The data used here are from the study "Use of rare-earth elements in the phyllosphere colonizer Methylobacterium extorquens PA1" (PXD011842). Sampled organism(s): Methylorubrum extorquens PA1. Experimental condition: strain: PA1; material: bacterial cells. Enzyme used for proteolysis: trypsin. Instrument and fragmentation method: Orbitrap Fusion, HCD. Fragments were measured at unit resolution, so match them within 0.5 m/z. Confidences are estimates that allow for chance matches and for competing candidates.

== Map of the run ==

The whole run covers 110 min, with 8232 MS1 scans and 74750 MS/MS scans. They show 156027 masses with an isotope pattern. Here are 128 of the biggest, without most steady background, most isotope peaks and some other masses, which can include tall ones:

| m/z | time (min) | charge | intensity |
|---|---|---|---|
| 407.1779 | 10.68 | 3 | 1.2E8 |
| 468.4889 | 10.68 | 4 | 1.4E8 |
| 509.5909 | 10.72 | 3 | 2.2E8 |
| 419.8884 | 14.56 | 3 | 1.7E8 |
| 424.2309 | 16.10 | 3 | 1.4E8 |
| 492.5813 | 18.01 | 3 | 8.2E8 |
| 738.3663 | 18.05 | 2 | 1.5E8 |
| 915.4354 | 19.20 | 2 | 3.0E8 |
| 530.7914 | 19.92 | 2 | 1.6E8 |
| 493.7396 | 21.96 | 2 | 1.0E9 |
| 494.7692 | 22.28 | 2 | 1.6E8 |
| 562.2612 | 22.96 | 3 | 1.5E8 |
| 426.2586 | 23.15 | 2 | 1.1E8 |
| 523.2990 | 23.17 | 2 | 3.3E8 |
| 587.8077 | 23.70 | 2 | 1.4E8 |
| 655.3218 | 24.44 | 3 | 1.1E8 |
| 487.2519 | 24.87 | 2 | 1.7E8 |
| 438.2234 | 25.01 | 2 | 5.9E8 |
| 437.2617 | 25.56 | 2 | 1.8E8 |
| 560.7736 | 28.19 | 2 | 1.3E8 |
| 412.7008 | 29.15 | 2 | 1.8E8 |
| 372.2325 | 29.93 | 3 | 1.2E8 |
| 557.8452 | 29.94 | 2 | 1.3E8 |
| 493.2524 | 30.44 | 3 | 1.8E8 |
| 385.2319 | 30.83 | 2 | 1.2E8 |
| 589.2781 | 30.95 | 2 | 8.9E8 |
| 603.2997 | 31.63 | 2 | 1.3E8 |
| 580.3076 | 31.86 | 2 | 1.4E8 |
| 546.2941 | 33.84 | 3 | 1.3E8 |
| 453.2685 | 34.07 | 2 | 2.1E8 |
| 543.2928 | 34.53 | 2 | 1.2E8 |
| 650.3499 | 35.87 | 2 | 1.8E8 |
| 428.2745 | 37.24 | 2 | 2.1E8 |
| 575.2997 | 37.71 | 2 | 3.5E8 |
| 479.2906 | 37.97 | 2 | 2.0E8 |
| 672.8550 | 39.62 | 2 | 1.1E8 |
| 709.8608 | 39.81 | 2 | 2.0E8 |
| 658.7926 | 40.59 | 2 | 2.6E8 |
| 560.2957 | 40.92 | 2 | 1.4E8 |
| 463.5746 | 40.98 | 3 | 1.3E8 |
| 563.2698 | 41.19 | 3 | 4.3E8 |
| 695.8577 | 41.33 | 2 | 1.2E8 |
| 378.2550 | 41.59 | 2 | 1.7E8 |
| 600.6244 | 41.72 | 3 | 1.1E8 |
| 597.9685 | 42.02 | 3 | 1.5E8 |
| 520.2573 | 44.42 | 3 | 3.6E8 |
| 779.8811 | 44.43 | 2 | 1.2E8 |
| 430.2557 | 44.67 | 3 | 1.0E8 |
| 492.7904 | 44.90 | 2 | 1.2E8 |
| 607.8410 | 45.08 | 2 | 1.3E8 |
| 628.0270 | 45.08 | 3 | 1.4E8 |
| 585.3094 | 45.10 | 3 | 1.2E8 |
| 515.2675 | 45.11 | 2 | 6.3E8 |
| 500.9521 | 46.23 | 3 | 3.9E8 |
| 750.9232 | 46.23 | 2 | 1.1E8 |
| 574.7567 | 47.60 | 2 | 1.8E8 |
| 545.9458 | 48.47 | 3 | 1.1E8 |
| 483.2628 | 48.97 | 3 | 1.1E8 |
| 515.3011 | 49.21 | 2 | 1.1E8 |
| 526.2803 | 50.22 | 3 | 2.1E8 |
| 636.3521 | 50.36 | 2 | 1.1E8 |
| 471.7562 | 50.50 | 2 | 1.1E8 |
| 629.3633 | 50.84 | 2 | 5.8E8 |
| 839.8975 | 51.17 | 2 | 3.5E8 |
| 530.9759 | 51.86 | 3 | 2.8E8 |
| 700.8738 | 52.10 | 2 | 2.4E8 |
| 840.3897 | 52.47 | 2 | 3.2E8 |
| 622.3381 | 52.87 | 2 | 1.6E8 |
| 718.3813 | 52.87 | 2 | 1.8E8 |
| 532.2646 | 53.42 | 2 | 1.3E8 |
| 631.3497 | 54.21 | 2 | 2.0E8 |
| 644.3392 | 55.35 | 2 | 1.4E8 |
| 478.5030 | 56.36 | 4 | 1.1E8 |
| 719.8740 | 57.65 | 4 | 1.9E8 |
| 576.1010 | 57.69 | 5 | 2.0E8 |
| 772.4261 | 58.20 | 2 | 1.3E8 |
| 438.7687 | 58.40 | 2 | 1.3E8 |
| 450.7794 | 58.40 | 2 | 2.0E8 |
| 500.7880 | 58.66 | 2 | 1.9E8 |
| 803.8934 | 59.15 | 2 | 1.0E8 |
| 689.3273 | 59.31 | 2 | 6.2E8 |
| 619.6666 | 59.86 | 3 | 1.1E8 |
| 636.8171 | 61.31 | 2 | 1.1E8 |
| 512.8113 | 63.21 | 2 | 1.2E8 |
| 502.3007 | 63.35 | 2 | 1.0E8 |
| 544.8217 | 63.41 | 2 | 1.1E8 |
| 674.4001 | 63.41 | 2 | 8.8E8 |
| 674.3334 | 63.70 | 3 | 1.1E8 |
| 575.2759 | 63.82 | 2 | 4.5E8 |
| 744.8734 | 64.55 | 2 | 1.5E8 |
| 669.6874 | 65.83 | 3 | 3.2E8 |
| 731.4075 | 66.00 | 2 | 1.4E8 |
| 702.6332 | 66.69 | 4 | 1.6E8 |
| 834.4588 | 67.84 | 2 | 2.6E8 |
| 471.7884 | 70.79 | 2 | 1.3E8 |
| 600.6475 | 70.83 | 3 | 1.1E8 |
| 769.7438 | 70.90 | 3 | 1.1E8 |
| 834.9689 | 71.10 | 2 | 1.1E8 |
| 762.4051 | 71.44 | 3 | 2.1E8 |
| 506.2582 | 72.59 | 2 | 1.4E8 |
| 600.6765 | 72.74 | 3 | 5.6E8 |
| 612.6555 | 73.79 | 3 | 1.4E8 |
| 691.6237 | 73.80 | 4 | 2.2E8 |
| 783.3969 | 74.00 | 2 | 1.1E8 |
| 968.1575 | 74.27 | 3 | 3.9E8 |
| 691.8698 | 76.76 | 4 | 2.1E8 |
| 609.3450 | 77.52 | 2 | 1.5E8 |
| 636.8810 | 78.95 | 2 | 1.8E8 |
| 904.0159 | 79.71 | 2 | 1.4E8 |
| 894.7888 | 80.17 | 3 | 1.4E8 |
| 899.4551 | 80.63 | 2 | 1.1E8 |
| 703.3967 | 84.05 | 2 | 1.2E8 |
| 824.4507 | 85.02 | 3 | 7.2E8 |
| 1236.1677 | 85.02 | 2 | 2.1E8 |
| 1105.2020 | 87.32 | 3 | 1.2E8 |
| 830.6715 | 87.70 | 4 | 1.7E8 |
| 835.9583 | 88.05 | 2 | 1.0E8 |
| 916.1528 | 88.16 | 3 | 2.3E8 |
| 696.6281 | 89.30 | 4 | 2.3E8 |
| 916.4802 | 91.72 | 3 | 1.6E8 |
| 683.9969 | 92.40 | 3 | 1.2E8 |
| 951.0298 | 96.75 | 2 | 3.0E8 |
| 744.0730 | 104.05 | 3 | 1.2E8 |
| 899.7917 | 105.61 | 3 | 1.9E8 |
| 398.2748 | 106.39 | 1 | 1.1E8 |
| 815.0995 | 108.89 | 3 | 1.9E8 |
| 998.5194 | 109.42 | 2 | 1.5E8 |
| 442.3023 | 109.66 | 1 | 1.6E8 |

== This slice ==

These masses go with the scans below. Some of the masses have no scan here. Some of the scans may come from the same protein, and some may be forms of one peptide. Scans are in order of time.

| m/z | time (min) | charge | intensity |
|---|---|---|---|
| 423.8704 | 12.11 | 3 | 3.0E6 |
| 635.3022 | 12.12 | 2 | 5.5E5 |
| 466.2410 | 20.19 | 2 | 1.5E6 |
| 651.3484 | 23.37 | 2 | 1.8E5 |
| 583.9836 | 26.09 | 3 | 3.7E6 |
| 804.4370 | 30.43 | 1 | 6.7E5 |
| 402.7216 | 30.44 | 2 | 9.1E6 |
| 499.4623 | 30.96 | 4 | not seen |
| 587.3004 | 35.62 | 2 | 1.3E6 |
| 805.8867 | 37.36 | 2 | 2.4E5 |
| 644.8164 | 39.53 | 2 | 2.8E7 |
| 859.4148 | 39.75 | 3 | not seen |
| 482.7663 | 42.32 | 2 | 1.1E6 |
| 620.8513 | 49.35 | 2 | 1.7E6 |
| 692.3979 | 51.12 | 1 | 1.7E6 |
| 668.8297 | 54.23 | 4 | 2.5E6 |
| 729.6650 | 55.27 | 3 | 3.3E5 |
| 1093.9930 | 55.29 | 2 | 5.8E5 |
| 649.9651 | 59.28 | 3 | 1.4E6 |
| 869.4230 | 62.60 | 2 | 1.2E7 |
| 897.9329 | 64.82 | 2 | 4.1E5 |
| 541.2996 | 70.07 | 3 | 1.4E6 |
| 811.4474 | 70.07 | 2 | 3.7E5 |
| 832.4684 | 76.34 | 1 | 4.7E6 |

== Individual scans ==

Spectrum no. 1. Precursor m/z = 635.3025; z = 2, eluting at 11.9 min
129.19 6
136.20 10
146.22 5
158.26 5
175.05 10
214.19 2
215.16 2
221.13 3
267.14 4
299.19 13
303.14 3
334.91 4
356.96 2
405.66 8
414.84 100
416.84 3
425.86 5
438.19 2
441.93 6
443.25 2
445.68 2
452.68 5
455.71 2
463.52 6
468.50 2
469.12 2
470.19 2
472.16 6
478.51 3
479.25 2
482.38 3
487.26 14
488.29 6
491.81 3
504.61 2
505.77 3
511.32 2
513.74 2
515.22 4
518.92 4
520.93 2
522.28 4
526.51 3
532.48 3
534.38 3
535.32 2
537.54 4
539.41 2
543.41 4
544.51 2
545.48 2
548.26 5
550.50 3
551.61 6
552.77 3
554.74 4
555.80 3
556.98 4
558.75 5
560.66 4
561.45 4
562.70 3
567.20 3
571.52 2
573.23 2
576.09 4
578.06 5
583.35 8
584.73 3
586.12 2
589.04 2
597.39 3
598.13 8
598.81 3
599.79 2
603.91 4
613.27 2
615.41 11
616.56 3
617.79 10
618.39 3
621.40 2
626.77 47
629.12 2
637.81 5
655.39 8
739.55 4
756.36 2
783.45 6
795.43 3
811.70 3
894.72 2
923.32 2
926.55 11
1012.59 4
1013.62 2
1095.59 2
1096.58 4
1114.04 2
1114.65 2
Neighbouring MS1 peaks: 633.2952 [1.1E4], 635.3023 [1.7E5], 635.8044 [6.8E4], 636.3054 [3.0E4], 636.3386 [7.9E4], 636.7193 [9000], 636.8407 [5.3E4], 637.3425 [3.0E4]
Assignments: y1 +R 175.05, y3 +AG 303.14, y5 +PS 487.26, y6 +Q 615.41, y8²⁺ +GR 414.84, b5 655.39, b6 +Q 783.45, b10 1095.59, y2-H2O 214.19, y2-NH3 215.16, y6-H2O 597.39, y8-H2O²⁺ 405.66, y9-NH3 926.55, a2 299.19, p-H2O²⁺ 626.77, y5+i 488.29, y6+i 616.56
Likeliest peptide: YYDGRQPSAGR
Match probability: 99%
Source protein: Fructose-1,6-bisphosphatase class 1 (fbp, A9W1C8, Methylorubrum extorquens)

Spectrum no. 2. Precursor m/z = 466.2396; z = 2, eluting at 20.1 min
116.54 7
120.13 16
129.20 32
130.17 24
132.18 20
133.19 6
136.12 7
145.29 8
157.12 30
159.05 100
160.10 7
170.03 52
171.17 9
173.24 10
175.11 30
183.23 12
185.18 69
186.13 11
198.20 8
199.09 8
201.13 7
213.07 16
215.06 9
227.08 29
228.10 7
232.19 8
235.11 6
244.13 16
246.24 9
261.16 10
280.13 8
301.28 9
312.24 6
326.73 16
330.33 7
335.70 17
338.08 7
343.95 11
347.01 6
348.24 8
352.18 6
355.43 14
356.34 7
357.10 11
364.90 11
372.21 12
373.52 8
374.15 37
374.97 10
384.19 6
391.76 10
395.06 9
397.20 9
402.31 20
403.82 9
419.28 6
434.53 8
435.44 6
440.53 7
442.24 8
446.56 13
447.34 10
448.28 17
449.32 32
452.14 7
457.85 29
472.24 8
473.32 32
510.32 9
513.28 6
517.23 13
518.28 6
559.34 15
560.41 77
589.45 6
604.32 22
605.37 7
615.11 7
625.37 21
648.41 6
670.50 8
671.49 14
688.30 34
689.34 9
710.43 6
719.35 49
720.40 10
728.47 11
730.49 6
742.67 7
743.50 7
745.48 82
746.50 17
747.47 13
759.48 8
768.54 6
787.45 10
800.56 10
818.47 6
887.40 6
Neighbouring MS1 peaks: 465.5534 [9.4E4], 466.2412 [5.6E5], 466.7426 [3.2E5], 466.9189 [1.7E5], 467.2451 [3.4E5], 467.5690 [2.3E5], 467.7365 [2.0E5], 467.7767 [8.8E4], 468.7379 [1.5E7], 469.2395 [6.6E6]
Assignments: y1 +R 175.11, y2 +A 246.24, y3 +Q 374.15, y4 +V 473.32, y5 +S 560.41, y6 +Q 688.30, y7 +G 745.48, b2 +WG 244.13, b3 +Q 372.21, y1-H2O 157.12, y6-H2O 670.50, b4-NH3 442.24, y3+i 374.97, y6+i 689.34, y7+i 746.50
Likeliest peptide: WGQSVQAR
Match probability: 98%
Source protein: Probable septum site-determining protein MinC (minC, A0A1S1P2R4, Methylorubrum extorquens)

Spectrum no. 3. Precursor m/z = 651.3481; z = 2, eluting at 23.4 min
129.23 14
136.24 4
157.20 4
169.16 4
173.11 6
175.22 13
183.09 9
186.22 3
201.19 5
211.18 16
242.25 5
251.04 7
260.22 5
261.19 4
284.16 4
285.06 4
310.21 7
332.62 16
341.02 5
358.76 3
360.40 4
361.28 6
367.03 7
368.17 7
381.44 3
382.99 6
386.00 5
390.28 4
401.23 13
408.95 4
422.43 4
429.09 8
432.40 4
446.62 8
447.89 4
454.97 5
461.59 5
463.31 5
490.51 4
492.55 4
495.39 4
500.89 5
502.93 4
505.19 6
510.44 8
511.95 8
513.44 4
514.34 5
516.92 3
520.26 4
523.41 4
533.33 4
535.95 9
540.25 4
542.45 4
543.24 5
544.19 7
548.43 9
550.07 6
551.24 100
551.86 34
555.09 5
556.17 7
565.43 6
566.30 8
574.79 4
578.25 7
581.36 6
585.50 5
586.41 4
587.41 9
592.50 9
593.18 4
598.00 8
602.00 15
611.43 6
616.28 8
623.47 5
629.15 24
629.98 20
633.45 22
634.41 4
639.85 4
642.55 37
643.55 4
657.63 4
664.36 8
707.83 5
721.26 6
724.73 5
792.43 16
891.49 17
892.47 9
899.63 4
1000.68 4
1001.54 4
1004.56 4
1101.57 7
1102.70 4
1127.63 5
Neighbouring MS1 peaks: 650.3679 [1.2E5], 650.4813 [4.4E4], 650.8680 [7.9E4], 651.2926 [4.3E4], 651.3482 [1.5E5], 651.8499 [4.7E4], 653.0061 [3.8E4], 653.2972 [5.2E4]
Assignments: y3 +C[+57.0215]RK 463.31, y4 +E 592.50, y6 +AE 792.43, y7 +V 891.49, y7²⁺ 446.62, y8 +L 1004.56, y9 +P 1101.57, y9²⁺ 551.24, y10²⁺ +T 602.00, b2 +VT 201.19, b5 +PLV 510.44, b6 +A 581.36, y1-H2O 129.23, b2-H2O 183.09, a2 173.11, p-H2O²⁺ 642.55, y7+i 892.47, y9+i 1102.70
Likeliest peptide: VTPLVAEEC[+57.0215]RK
Match probability: 99%
Source protein: Probable acid stress chaperone HdeA (hdeA, A0AAX3WDN8, Methylorubrum extorquens)

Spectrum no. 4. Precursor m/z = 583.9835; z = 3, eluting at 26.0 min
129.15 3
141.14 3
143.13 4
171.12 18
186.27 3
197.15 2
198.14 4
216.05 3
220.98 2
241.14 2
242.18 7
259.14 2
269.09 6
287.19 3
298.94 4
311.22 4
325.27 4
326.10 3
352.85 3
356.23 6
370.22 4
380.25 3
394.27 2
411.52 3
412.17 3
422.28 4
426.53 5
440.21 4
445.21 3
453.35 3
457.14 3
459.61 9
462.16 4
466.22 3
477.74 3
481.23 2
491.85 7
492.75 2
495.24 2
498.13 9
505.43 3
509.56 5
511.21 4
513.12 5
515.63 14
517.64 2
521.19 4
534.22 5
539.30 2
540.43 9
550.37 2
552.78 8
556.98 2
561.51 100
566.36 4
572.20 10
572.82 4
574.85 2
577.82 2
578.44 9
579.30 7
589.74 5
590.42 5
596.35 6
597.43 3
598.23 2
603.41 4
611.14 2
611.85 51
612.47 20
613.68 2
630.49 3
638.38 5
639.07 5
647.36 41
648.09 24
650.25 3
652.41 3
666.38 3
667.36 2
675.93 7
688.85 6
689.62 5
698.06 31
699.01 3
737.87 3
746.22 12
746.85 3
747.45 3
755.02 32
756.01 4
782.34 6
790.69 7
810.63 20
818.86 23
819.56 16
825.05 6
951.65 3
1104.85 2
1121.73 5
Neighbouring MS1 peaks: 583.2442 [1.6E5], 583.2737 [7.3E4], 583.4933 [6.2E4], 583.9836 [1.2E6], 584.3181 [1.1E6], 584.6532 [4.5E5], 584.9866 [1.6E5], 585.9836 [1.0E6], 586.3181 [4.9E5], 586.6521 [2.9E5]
Assignments: y5 596.35, y11 1121.73, y11²⁺ 561.51, y12²⁺ +T 611.85, y13²⁺ +A 647.36, y14²⁺ +T 698.06, y15²⁺ +N 755.02, y17²⁺ +GA 818.86, b2 +LG 171.12, b3 +A 242.18, b4 +N 356.23, y17-H2O³⁺ 540.43, a2 143.13, y15-H2O²⁺ or y15-NH3²⁺ 746.22, y5+i 597.43
Likeliest peptide: LGANTATPTAANAPARPR
Match probability: 99%
Source protein: Uncharacterized protein (KEC54_16480, A0AAX3WAP3, Methylorubrum extorquens)

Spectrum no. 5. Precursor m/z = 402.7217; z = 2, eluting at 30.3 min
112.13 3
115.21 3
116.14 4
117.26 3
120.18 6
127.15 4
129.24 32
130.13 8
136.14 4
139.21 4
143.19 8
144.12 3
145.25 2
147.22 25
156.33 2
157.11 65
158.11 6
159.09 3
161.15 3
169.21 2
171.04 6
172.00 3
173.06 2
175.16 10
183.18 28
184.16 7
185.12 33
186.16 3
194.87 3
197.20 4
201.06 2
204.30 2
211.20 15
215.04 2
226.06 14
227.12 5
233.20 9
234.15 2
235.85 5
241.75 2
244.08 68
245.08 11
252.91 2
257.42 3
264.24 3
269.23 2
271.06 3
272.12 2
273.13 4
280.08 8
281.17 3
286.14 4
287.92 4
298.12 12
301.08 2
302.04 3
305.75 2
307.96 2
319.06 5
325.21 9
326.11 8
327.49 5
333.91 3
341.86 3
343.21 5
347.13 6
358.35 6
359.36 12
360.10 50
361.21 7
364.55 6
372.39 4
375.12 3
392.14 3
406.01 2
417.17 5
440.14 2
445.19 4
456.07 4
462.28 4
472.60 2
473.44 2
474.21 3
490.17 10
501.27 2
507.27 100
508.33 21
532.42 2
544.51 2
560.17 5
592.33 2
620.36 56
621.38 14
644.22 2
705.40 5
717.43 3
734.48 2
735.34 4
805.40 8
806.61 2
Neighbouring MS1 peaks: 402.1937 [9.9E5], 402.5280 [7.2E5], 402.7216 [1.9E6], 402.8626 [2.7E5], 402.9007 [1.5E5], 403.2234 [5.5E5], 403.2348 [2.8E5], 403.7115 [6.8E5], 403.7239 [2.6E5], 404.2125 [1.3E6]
Assignments: y1 +R 175.16, y3 +GQ 360.10, y4 +F 507.27, y5 +L 620.36, y6 +P 717.43, y6²⁺ 359.36, b2 +SP 185.12, b3 +L 298.12, b4 +F 445.19, y2-NH3 286.14, y3-NH3 343.21, y4-NH3 490.17, b3-H2O 280.08, a2 157.11, imm(F) 120.18, y3+i 361.21, y4+i 508.33, y5+i 621.38
Likeliest peptide: SPLFGQR
Match probability: 98%
Source protein: Fructose-1,6-bisphosphatase class 1 (fbp, A9W1C8, Methylorubrum extorquens)

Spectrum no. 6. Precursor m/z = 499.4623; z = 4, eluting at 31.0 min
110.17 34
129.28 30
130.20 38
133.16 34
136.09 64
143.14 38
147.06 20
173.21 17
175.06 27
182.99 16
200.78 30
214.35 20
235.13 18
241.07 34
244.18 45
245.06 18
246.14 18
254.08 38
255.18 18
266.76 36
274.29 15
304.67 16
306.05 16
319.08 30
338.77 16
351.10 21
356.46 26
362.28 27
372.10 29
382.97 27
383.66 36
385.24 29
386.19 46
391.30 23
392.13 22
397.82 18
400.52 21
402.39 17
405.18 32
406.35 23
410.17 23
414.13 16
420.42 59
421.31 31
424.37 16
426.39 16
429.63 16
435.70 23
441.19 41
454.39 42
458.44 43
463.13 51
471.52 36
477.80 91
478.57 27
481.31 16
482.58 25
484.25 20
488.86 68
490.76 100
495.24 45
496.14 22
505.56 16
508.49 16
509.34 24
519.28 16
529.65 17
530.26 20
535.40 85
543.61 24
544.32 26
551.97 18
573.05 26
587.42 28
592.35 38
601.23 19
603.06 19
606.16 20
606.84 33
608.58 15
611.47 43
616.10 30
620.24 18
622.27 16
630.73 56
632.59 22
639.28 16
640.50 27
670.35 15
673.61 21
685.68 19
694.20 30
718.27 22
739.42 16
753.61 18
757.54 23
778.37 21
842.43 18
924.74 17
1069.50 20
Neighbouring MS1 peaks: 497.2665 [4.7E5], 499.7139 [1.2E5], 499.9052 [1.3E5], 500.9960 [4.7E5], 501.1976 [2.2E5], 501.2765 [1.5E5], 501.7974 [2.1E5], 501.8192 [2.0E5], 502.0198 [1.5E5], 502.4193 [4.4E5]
Assignments: no ion series assigned
Likeliest peptide: unassigned

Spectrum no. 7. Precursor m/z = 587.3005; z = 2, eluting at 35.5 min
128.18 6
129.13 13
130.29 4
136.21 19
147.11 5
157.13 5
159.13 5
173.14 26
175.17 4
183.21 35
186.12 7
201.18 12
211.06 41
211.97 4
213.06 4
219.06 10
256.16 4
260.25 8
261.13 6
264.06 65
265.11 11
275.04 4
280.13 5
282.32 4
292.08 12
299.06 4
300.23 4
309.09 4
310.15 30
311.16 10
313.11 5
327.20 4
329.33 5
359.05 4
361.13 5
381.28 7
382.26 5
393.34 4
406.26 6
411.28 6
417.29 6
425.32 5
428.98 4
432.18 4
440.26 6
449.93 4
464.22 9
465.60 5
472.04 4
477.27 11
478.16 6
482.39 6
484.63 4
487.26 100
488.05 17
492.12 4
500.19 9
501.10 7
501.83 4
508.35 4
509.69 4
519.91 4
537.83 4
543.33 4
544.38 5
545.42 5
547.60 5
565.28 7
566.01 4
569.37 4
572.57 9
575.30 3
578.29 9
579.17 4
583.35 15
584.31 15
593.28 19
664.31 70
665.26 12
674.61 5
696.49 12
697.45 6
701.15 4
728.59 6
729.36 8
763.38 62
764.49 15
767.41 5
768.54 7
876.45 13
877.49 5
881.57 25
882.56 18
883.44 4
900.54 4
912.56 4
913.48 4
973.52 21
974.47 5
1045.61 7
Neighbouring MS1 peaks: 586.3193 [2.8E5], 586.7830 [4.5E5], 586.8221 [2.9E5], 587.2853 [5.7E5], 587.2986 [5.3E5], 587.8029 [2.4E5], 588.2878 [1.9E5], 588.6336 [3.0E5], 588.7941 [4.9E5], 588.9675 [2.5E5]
Relative to scan 3, the neutral mass is about 128.10 Da lighter. The peaks in common include that scan's b2. Shifted by that mass: scan 3's y4 to 464.22 (y3 here), y6 to 664.31 (y5 here), y7 to 763.38 (y6 here), y8 to 876.45 (y7 here), y9 to 973.52 (y8 here).
Assignments: y1 +R 175.17, y3 +EC[+57.0215] 464.22, y4 +E 593.28, y5 +A 664.31, y6 +V 763.38, y7 +L 876.45, y8 +P 973.52, y8²⁺ 487.26, b2 +VT 201.18, b4 +PL 411.28, y1-H2O 157.13, y4-H2O 575.30, b2-H2O 183.21, b3-H2O 280.13, b4-H2O 393.34, a2 173.14, a5 482.39, p-H2O²⁺ 578.29, y5+i 665.26, y6+i 764.49, y7+i 877.49, y8+i 974.47
Likeliest peptide: VTPLVAEEC[+57.0215]R
Match probability: 99%
Source protein: Probable acid stress chaperone HdeA (hdeA, A0AAX3WDN8, Methylorubrum extorquens)

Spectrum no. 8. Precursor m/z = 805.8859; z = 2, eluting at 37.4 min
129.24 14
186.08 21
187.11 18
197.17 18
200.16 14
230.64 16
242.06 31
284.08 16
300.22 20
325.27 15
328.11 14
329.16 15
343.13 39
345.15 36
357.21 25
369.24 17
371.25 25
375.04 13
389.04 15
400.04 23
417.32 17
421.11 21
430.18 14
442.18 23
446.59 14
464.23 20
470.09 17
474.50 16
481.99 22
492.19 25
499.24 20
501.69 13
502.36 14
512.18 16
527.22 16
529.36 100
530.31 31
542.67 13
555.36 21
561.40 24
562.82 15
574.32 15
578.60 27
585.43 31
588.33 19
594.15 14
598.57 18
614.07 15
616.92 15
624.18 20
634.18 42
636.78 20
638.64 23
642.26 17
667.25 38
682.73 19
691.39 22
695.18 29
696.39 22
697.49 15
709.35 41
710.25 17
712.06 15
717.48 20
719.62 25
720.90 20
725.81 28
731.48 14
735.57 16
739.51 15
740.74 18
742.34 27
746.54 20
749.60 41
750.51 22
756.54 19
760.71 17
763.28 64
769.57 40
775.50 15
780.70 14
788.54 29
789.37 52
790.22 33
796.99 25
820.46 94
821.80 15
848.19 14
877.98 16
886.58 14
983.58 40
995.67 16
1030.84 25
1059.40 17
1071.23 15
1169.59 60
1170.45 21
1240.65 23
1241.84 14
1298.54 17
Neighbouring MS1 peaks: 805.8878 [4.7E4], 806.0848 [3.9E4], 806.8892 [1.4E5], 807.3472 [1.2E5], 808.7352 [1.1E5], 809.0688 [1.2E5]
Assignments: y3 +AVR 345.15, y4 +E 474.50, y5 +S 561.40, y7 +ST 749.60, y8 +A 820.46, y9 +Y 983.58, y11 +GE 1169.59, y11²⁺ 585.43, y12 +A 1240.65, b3 +AAV 242.06, b4 +E 371.25, b5 +A 442.18, b6 +G 499.24, p-H2O²⁺ 796.99, y7+i 750.51, y11+i 1170.45, y12+i 1241.84
Likeliest peptide: AAVEAGEYASTSEAVR
Match probability: 99%
Source protein: Type II toxin-antitoxin system ParD family antitoxin (KEC54_26505, A0AAX3WGM7, Methylorubrum extorquens)

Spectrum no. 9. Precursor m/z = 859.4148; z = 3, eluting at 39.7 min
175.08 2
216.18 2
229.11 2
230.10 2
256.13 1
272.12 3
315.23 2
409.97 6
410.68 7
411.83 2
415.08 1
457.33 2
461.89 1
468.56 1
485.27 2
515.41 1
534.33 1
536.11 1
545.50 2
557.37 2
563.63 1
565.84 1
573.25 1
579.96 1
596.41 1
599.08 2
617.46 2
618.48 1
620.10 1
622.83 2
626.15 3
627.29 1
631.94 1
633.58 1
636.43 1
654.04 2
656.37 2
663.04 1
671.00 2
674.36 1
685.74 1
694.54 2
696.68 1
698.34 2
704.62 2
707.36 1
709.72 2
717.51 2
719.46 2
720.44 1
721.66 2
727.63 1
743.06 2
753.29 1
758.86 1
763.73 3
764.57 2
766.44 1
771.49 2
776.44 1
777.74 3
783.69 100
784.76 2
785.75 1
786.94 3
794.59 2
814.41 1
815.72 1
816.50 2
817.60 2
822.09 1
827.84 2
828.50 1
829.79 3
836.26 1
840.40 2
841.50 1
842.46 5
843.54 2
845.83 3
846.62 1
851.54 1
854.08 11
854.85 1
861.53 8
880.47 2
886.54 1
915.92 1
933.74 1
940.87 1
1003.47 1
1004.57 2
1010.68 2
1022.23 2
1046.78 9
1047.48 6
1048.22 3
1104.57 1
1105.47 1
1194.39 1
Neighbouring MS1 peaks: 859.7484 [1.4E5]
Assignments: y1 +R 175.08, y14²⁺ 827.84, y18²⁺ 1046.78, b5 485.27, b12²⁺ 626.15
Likeliest peptide: GGDVRPIVQEQAAFSSDREQAC[+57.0215]R
Match probability: 98%
Source protein: Uncharacterized protein (KEC54_16480, A0AAX3WAP3, Methylorubrum extorquens)

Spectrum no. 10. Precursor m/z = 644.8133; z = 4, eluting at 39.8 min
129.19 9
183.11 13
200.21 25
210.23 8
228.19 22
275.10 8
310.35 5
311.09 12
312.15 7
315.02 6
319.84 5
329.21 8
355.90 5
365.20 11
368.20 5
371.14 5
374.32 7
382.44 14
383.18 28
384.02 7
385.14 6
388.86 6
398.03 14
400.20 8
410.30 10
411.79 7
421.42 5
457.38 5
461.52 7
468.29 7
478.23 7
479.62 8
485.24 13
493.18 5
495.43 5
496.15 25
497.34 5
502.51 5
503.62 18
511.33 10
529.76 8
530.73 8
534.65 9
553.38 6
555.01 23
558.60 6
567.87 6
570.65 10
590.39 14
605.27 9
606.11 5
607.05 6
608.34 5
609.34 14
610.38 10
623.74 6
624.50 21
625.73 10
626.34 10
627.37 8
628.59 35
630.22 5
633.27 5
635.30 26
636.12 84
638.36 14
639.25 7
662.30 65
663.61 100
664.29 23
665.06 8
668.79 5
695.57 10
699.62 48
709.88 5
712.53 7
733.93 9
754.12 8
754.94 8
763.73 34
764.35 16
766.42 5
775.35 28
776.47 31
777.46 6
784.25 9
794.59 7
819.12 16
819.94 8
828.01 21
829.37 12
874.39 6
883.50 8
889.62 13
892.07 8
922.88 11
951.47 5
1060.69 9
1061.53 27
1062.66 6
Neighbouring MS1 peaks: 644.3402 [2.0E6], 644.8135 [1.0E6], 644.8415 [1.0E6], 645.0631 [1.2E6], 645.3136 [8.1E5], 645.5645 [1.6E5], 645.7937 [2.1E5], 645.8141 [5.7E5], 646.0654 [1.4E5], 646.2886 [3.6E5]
Assignments: y6²⁺ 410.30, y8²⁺ +SD 511.33, y9²⁺ +S 555.01, y11²⁺ +AF 664.29, y12²⁺ +A 699.62, y13²⁺ +Q 763.73, y14²⁺ +E 828.01, y15²⁺ +Q 892.07, b4 329.21, b5 +R 485.24, b7 +PI 695.57, b8 +V 794.59, b8²⁺ 398.03, b11²⁺ +QEQ 590.39, b4-H2O 311.09, b8-H2O 776.47
Likeliest peptide: GGDVRPIVQEQAAFSSDREQAC[+57.0215]R
Match probability: 99%
Source protein: Uncharacterized protein (KEC54_16480, A0AAX3WAP3, Methylorubrum extorquens)

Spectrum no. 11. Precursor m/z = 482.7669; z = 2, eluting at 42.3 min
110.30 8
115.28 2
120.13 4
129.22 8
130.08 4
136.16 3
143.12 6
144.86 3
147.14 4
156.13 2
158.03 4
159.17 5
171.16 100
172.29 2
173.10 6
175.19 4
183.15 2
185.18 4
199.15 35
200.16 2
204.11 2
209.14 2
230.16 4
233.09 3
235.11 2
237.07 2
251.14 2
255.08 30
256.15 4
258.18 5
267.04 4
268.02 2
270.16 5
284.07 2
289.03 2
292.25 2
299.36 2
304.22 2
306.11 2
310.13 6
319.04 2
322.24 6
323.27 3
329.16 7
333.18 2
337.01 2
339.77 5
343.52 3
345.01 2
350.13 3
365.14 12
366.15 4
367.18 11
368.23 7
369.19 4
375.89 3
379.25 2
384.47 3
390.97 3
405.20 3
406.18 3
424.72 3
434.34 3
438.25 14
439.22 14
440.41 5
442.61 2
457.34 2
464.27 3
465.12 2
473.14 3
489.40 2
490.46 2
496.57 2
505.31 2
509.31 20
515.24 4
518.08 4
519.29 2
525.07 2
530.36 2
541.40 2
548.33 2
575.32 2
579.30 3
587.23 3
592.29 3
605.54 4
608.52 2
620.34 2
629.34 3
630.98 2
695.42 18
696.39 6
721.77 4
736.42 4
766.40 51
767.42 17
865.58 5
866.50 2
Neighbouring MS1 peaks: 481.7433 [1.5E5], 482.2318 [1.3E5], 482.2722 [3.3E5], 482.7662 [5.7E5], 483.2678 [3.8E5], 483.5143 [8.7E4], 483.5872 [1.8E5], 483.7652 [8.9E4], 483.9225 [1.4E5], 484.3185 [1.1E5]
Assignments: y1 +K 147.14, y2 +Y 310.13, y3 +G 367.18, y4 +A 438.25, y5 +A 509.31, y5²⁺ 255.08, y6 +W 695.42, y7 +A 766.40, b2 +VV 199.15, b3 +A 270.16, y2-H2O 292.25, a2 171.16, imm(Y) 136.16, imm(W) 159.17, y6+i 696.39, y7+i 767.42
Likeliest peptide: VVAWAAGYK
Match probability: 99%
Source protein: Probable acid stress chaperone HdeA (hdeA, A0AAX3WDN8, Methylorubrum extorquens)

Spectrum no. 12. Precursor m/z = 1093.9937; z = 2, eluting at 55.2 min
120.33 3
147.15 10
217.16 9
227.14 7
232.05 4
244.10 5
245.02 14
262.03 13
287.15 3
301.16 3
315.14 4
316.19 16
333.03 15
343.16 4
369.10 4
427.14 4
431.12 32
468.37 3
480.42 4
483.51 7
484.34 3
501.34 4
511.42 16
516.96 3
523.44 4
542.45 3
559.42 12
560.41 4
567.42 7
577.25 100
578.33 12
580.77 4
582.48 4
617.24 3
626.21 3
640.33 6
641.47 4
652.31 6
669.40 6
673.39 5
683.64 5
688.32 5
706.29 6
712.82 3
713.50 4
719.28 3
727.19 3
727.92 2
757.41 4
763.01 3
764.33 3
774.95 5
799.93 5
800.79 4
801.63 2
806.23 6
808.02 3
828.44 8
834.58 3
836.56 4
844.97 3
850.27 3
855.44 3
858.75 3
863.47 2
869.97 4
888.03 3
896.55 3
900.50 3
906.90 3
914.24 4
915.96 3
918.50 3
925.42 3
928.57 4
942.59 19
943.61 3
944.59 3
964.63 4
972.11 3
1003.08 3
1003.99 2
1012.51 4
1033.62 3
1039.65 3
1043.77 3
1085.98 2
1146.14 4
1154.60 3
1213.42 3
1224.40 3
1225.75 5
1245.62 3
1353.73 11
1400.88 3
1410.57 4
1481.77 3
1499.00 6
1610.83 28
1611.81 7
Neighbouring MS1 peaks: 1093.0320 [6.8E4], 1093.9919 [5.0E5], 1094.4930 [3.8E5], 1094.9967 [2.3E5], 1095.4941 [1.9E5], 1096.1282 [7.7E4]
Assignments: y1 +Q 147.15, y2 +D 262.03, y3 +A 333.03, y4 +F 480.42, y5 +P 577.25, y6 +E 706.29, y8 +GA 834.58, y10 +AQ 1033.62, y12 +PD 1245.62, b5 511.42, b6 +E 640.33, b8 +GM 828.44, b9 +N 942.59, b10 +P 1039.65, b11 +D 1154.60, b12 +A 1225.75, b13 +Q 1353.73, b14 +G 1410.57, b15 +A 1481.77, b16 +E 1610.83, y2-NH3 245.02, y3-NH3 316.19, y5-H2O 559.42, y6-H2O 688.32, b2-NH3 227.14, b9-NH3 925.42, a3 287.15, a7 669.40, y5+i 578.33, b9+i 943.61, b16+i 1611.81
Likeliest peptide: SRAPVEGMNPDAQGAEPFADQ
Match probability: 99%
Source protein: Uncharacterized protein (KEC54_16480, A0AAX3WAP3, Methylorubrum extorquens)

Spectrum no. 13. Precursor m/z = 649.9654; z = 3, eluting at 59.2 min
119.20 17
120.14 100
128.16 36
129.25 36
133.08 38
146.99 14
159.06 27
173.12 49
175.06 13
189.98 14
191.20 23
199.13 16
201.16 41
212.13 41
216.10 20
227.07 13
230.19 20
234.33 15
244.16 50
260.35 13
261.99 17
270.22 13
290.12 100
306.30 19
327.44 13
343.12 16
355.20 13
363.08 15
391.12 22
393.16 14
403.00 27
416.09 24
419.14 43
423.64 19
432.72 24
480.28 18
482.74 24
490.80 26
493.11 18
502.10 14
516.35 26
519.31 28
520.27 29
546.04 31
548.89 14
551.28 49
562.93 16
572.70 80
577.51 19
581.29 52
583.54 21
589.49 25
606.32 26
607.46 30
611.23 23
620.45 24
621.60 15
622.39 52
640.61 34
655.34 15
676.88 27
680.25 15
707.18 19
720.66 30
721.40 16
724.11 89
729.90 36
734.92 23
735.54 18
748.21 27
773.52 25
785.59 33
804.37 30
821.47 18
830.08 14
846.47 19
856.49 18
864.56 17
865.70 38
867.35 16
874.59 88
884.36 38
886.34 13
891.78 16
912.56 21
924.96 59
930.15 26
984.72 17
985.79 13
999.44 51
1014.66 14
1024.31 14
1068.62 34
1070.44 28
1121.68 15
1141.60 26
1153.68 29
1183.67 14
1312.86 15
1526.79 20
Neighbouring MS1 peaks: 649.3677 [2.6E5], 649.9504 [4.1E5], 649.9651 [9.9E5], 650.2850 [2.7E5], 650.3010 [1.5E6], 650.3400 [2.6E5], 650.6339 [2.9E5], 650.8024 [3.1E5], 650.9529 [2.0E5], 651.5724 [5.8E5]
Assignments: y1 +K 146.99, y2 +P 244.16, y4 +FK 519.31, y4²⁺ 260.35, y5 +T 620.45, y6 +D 735.54, y7 +E 864.56, y7²⁺ 432.72, y9 +GF 1068.62, y12²⁺ +EFN 729.90, y14²⁺ +C[+57.0215]E 874.59, y15²⁺ +T 924.96, b2 +VT 201.16, b10²⁺ 607.46, y1-H2O 129.25, y2-NH3 227.07, y3-NH3 355.20, y7-H2O 846.47, b3-H2O 343.12, a2 173.12, imm(F) 120.14
Likeliest peptide: VTC[+57.0215]EEFNGFEDTFKPK
Match probability: 99%
Source protein: Probable acid stress chaperone HdeA (hdeA, A0AAX3WDN8, Methylorubrum extorquens)

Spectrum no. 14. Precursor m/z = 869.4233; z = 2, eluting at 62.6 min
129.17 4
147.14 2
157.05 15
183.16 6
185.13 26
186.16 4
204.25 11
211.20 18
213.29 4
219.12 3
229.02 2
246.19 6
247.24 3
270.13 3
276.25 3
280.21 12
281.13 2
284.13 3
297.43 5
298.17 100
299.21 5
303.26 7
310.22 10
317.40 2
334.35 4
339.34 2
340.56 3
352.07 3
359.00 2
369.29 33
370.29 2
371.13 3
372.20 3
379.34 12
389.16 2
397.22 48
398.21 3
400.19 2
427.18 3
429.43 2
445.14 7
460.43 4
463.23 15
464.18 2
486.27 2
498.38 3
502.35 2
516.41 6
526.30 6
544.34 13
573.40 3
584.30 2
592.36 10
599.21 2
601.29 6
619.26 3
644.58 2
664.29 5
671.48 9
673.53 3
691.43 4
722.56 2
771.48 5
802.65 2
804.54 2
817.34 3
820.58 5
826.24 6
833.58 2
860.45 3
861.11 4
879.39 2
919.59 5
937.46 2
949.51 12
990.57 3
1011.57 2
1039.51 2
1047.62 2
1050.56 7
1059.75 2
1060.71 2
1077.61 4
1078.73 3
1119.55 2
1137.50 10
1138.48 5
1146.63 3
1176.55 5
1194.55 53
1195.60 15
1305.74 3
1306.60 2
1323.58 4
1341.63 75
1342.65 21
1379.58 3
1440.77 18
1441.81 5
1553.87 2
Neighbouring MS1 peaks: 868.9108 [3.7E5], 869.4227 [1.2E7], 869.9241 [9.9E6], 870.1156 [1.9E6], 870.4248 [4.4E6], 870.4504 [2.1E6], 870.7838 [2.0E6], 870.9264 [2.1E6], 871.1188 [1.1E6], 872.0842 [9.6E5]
Assignments: y1 +K 147.14, y2 +G 204.25, y3 +V 303.26, y4 +C[+57.0215] 463.23, y5 +E 592.36, y6 +V 691.43, y8 +EE 949.51, y9 +T 1050.56, y10 +S 1137.50, y11 +G 1194.55, y12 +F 1341.63, y12²⁺ 671.48, y13 +V 1440.77, y14 +L 1553.87, b2 +SP 185.13, b3 +L 298.17, b4 +V 397.22, b5 +F 544.34, b6 +G 601.29, b10 1047.62, b11 +V 1146.63, y1-H2O 129.17, y10-H2O 1119.55, y11-H2O 1176.55, y12-H2O 1323.58, b3-H2O 280.21, b4-H2O 379.34, b5-H2O 526.30, b8-H2O 771.48, a2 157.05, a3 270.13, a4 369.29, a5 516.41, a6 573.40, p-H2O²⁺ 860.45, b4+i 398.21, y4+i 464.18, y10+i 1138.48, y11+i 1195.60, y12+i 1342.65, y13+i 1441.81
Likeliest peptide: SPLVFGSTEEVEC[+57.0215]VGK
Match probability: 99%
Source protein: Fructose-1,6-bisphosphatase class 1 (fbp, A9W1C8, Methylorubrum extorquens)

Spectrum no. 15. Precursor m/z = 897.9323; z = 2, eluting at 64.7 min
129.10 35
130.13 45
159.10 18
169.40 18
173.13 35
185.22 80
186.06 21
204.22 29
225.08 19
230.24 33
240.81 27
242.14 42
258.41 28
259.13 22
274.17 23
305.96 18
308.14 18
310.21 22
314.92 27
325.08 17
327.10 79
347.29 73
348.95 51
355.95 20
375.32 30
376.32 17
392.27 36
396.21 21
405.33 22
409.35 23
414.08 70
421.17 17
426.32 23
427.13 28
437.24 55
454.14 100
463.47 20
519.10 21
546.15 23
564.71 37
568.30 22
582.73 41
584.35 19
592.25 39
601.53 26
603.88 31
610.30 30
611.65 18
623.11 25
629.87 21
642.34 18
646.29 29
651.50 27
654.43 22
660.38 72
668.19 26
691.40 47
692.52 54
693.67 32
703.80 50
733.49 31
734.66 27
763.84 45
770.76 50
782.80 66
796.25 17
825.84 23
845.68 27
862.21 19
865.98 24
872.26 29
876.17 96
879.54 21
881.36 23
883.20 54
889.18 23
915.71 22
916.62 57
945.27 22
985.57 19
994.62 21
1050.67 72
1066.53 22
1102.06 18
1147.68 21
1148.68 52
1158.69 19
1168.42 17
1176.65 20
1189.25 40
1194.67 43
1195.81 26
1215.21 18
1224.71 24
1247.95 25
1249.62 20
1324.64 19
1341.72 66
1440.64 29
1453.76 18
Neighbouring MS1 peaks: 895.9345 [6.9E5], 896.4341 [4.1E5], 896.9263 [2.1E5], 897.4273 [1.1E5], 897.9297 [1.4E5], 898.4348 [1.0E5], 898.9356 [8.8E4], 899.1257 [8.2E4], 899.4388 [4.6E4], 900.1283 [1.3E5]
Relative to scan 14, this peptide measures about 57.02 Da heavier. Recurring here: scan 14's y2, y4, y5, y6, y9, y11, y12 and y13. Moved by the same mass: that scan's b2 to 242.14, b4 to 454.14, b5 to 601.53.
Assignments: y2 +GK 204.22, y4 +C[+57.0215]V 463.47, y5 +E 592.25, y6 +V 691.40, y9 +TEE 1050.67, y11 +GS 1194.67, y12 +F 1341.72, y13 +V 1440.64, b2 +[+57.0215]-SP 242.14, b4 +LV 454.14, b5 +F 601.53, y1-H2O 129.10, y11-H2O 1176.65, y12-NH3 1324.64, a3 327.10, a4 426.32, p-H2O²⁺ 889.18, y11+i 1195.81
Likeliest peptide: [+57.0215]-SPLVFGSTEEVEC[+57.0215]VGK
Match probability: 75%
Source protein: Fructose-1,6-bisphosphatase class 1 (fbp, A9W1C8, Methylorubrum extorquens), if the peptide is right

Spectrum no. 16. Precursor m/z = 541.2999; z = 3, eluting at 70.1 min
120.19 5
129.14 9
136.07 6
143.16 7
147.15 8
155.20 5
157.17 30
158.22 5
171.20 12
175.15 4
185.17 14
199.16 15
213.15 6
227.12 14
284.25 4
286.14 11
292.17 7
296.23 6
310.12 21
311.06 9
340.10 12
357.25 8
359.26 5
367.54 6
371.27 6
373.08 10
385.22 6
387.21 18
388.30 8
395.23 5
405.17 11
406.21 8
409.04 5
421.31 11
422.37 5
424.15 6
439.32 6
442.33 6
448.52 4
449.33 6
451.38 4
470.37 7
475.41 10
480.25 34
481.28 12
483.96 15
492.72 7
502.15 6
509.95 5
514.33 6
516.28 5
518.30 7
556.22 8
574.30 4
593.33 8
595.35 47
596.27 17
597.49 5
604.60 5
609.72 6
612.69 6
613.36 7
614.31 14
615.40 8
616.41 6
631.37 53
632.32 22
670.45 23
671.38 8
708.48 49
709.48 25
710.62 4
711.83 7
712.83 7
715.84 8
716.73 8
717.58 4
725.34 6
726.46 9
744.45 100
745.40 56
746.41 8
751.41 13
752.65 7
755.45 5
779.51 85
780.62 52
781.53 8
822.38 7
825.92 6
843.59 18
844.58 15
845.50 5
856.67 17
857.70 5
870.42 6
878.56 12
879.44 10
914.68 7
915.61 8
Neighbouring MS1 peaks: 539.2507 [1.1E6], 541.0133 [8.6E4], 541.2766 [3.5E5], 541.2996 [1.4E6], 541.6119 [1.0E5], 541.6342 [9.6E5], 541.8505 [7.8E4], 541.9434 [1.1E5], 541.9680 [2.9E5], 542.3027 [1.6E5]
Assignments: y1 +K 147.15, y2 +Y 310.12, y4 +GL 480.25, y5 +D 595.35, y6 +I 708.48, y7 +A 779.51, y8 +V 878.56, b3 +KFE 405.17, b5 +PE 631.37, b6 +L 744.45, b7 +V 843.59, b9²⁺ +AI 514.33, y1-H2O 129.14, y2-H2O 292.17, b3-H2O 387.21, b5-H2O 613.36, b5-NH3 614.31, b6-H2O 726.46, imm(F) 120.19, imm(Y) 136.07, y4+i 481.28, y5+i 596.27, b5+i 632.32, y6+i 709.48, b6+i 745.40, y7+i 780.62
Likeliest peptide: KFEPELVAIDGLYK
Match probability: 99%
Source protein: Probable septum site-determining protein MinC (minC, A0A1S1P2R4, Methylorubrum extorquens)

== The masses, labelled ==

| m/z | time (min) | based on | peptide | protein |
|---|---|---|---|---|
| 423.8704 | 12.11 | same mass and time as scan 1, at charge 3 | YYDGRQPSAGR | fbp |
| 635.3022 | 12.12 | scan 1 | YYDGRQPSAGR | fbp |
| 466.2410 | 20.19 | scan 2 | WGQSVQAR | minC |
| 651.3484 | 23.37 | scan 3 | VTPLVAEEC[+57.0215]RK | hdeA |
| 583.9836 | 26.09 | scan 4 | LGANTATPTAANAPARPR | Uncharacterized protein (A0AAX3WAP3) |
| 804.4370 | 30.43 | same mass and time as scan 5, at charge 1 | SPLFGQR | fbp |
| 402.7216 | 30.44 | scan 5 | SPLFGQR | fbp |
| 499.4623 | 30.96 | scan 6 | unknown | - |
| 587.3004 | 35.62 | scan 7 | VTPLVAEEC[+57.0215]R | hdeA |
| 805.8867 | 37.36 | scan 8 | AAVEAGEYASTSEAVR | Type II toxin-antitoxin system ParD family antitoxin (A0AAX3WGM7) |
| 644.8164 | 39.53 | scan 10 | GGDVRPIVQEQAAFSSDREQAC[+57.0215]R | Uncharacterized protein (A0AAX3WAP3) |
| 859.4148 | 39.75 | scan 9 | GGDVRPIVQEQAAFSSDREQAC[+57.0215]R | Uncharacterized protein (A0AAX3WAP3) |
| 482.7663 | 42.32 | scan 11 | VVAWAAGYK | hdeA |
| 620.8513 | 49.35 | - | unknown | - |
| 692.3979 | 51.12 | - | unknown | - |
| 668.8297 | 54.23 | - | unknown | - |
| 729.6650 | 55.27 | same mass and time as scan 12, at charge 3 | SRAPVEGMNPDAQGAEPFADQ | Uncharacterized protein (A0AAX3WAP3) |
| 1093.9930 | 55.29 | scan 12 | SRAPVEGMNPDAQGAEPFADQ | Uncharacterized protein (A0AAX3WAP3) |
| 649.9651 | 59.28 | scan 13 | VTC[+57.0215]EEFNGFEDTFKPK | hdeA |
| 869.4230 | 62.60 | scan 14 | SPLVFGSTEEVEC[+57.0215]VGK | fbp |
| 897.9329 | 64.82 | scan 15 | [+57.0215]-SPLVFGSTEEVEC[+57.0215]VGK (uncertain) | fbp, if the peptide is right |
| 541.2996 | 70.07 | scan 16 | KFEPELVAIDGLYK | minC |
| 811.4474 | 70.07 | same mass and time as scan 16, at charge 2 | KFEPELVAIDGLYK | minC |
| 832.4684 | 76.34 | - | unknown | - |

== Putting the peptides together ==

- Scans 1, 5 and 14: 3 peptides of Fructose-1,6-bisphosphatase class 1 (fbp, A9W1C8, Methylorubrum extorquens). These scans cover residues 310-343 of its 348 residues. Scan 15 may belong here too.
- Scans 2 and 16: 2 peptides of Probable septum site-determining protein MinC (minC, A0A1S1P2R4, Methylorubrum extorquens). These scans cover residues 201-214 and 224-231 of its 243 residues.
- Scans 3, 7, 11 and 13: 4 peptides of Probable acid stress chaperone HdeA (hdeA, A0AAX3WDN8, Methylorubrum extorquens). These scans cover residues 48-72 and 91-101 of its 119 residues.
- Scans 4, 9, 10 and 12: 3 peptides of Uncharacterized protein (KEC54_16480, A0AAX3WAP3, Methylorubrum extorquens). These scans cover residues 270-292, 319-336 and 338-358 of its 358 residues.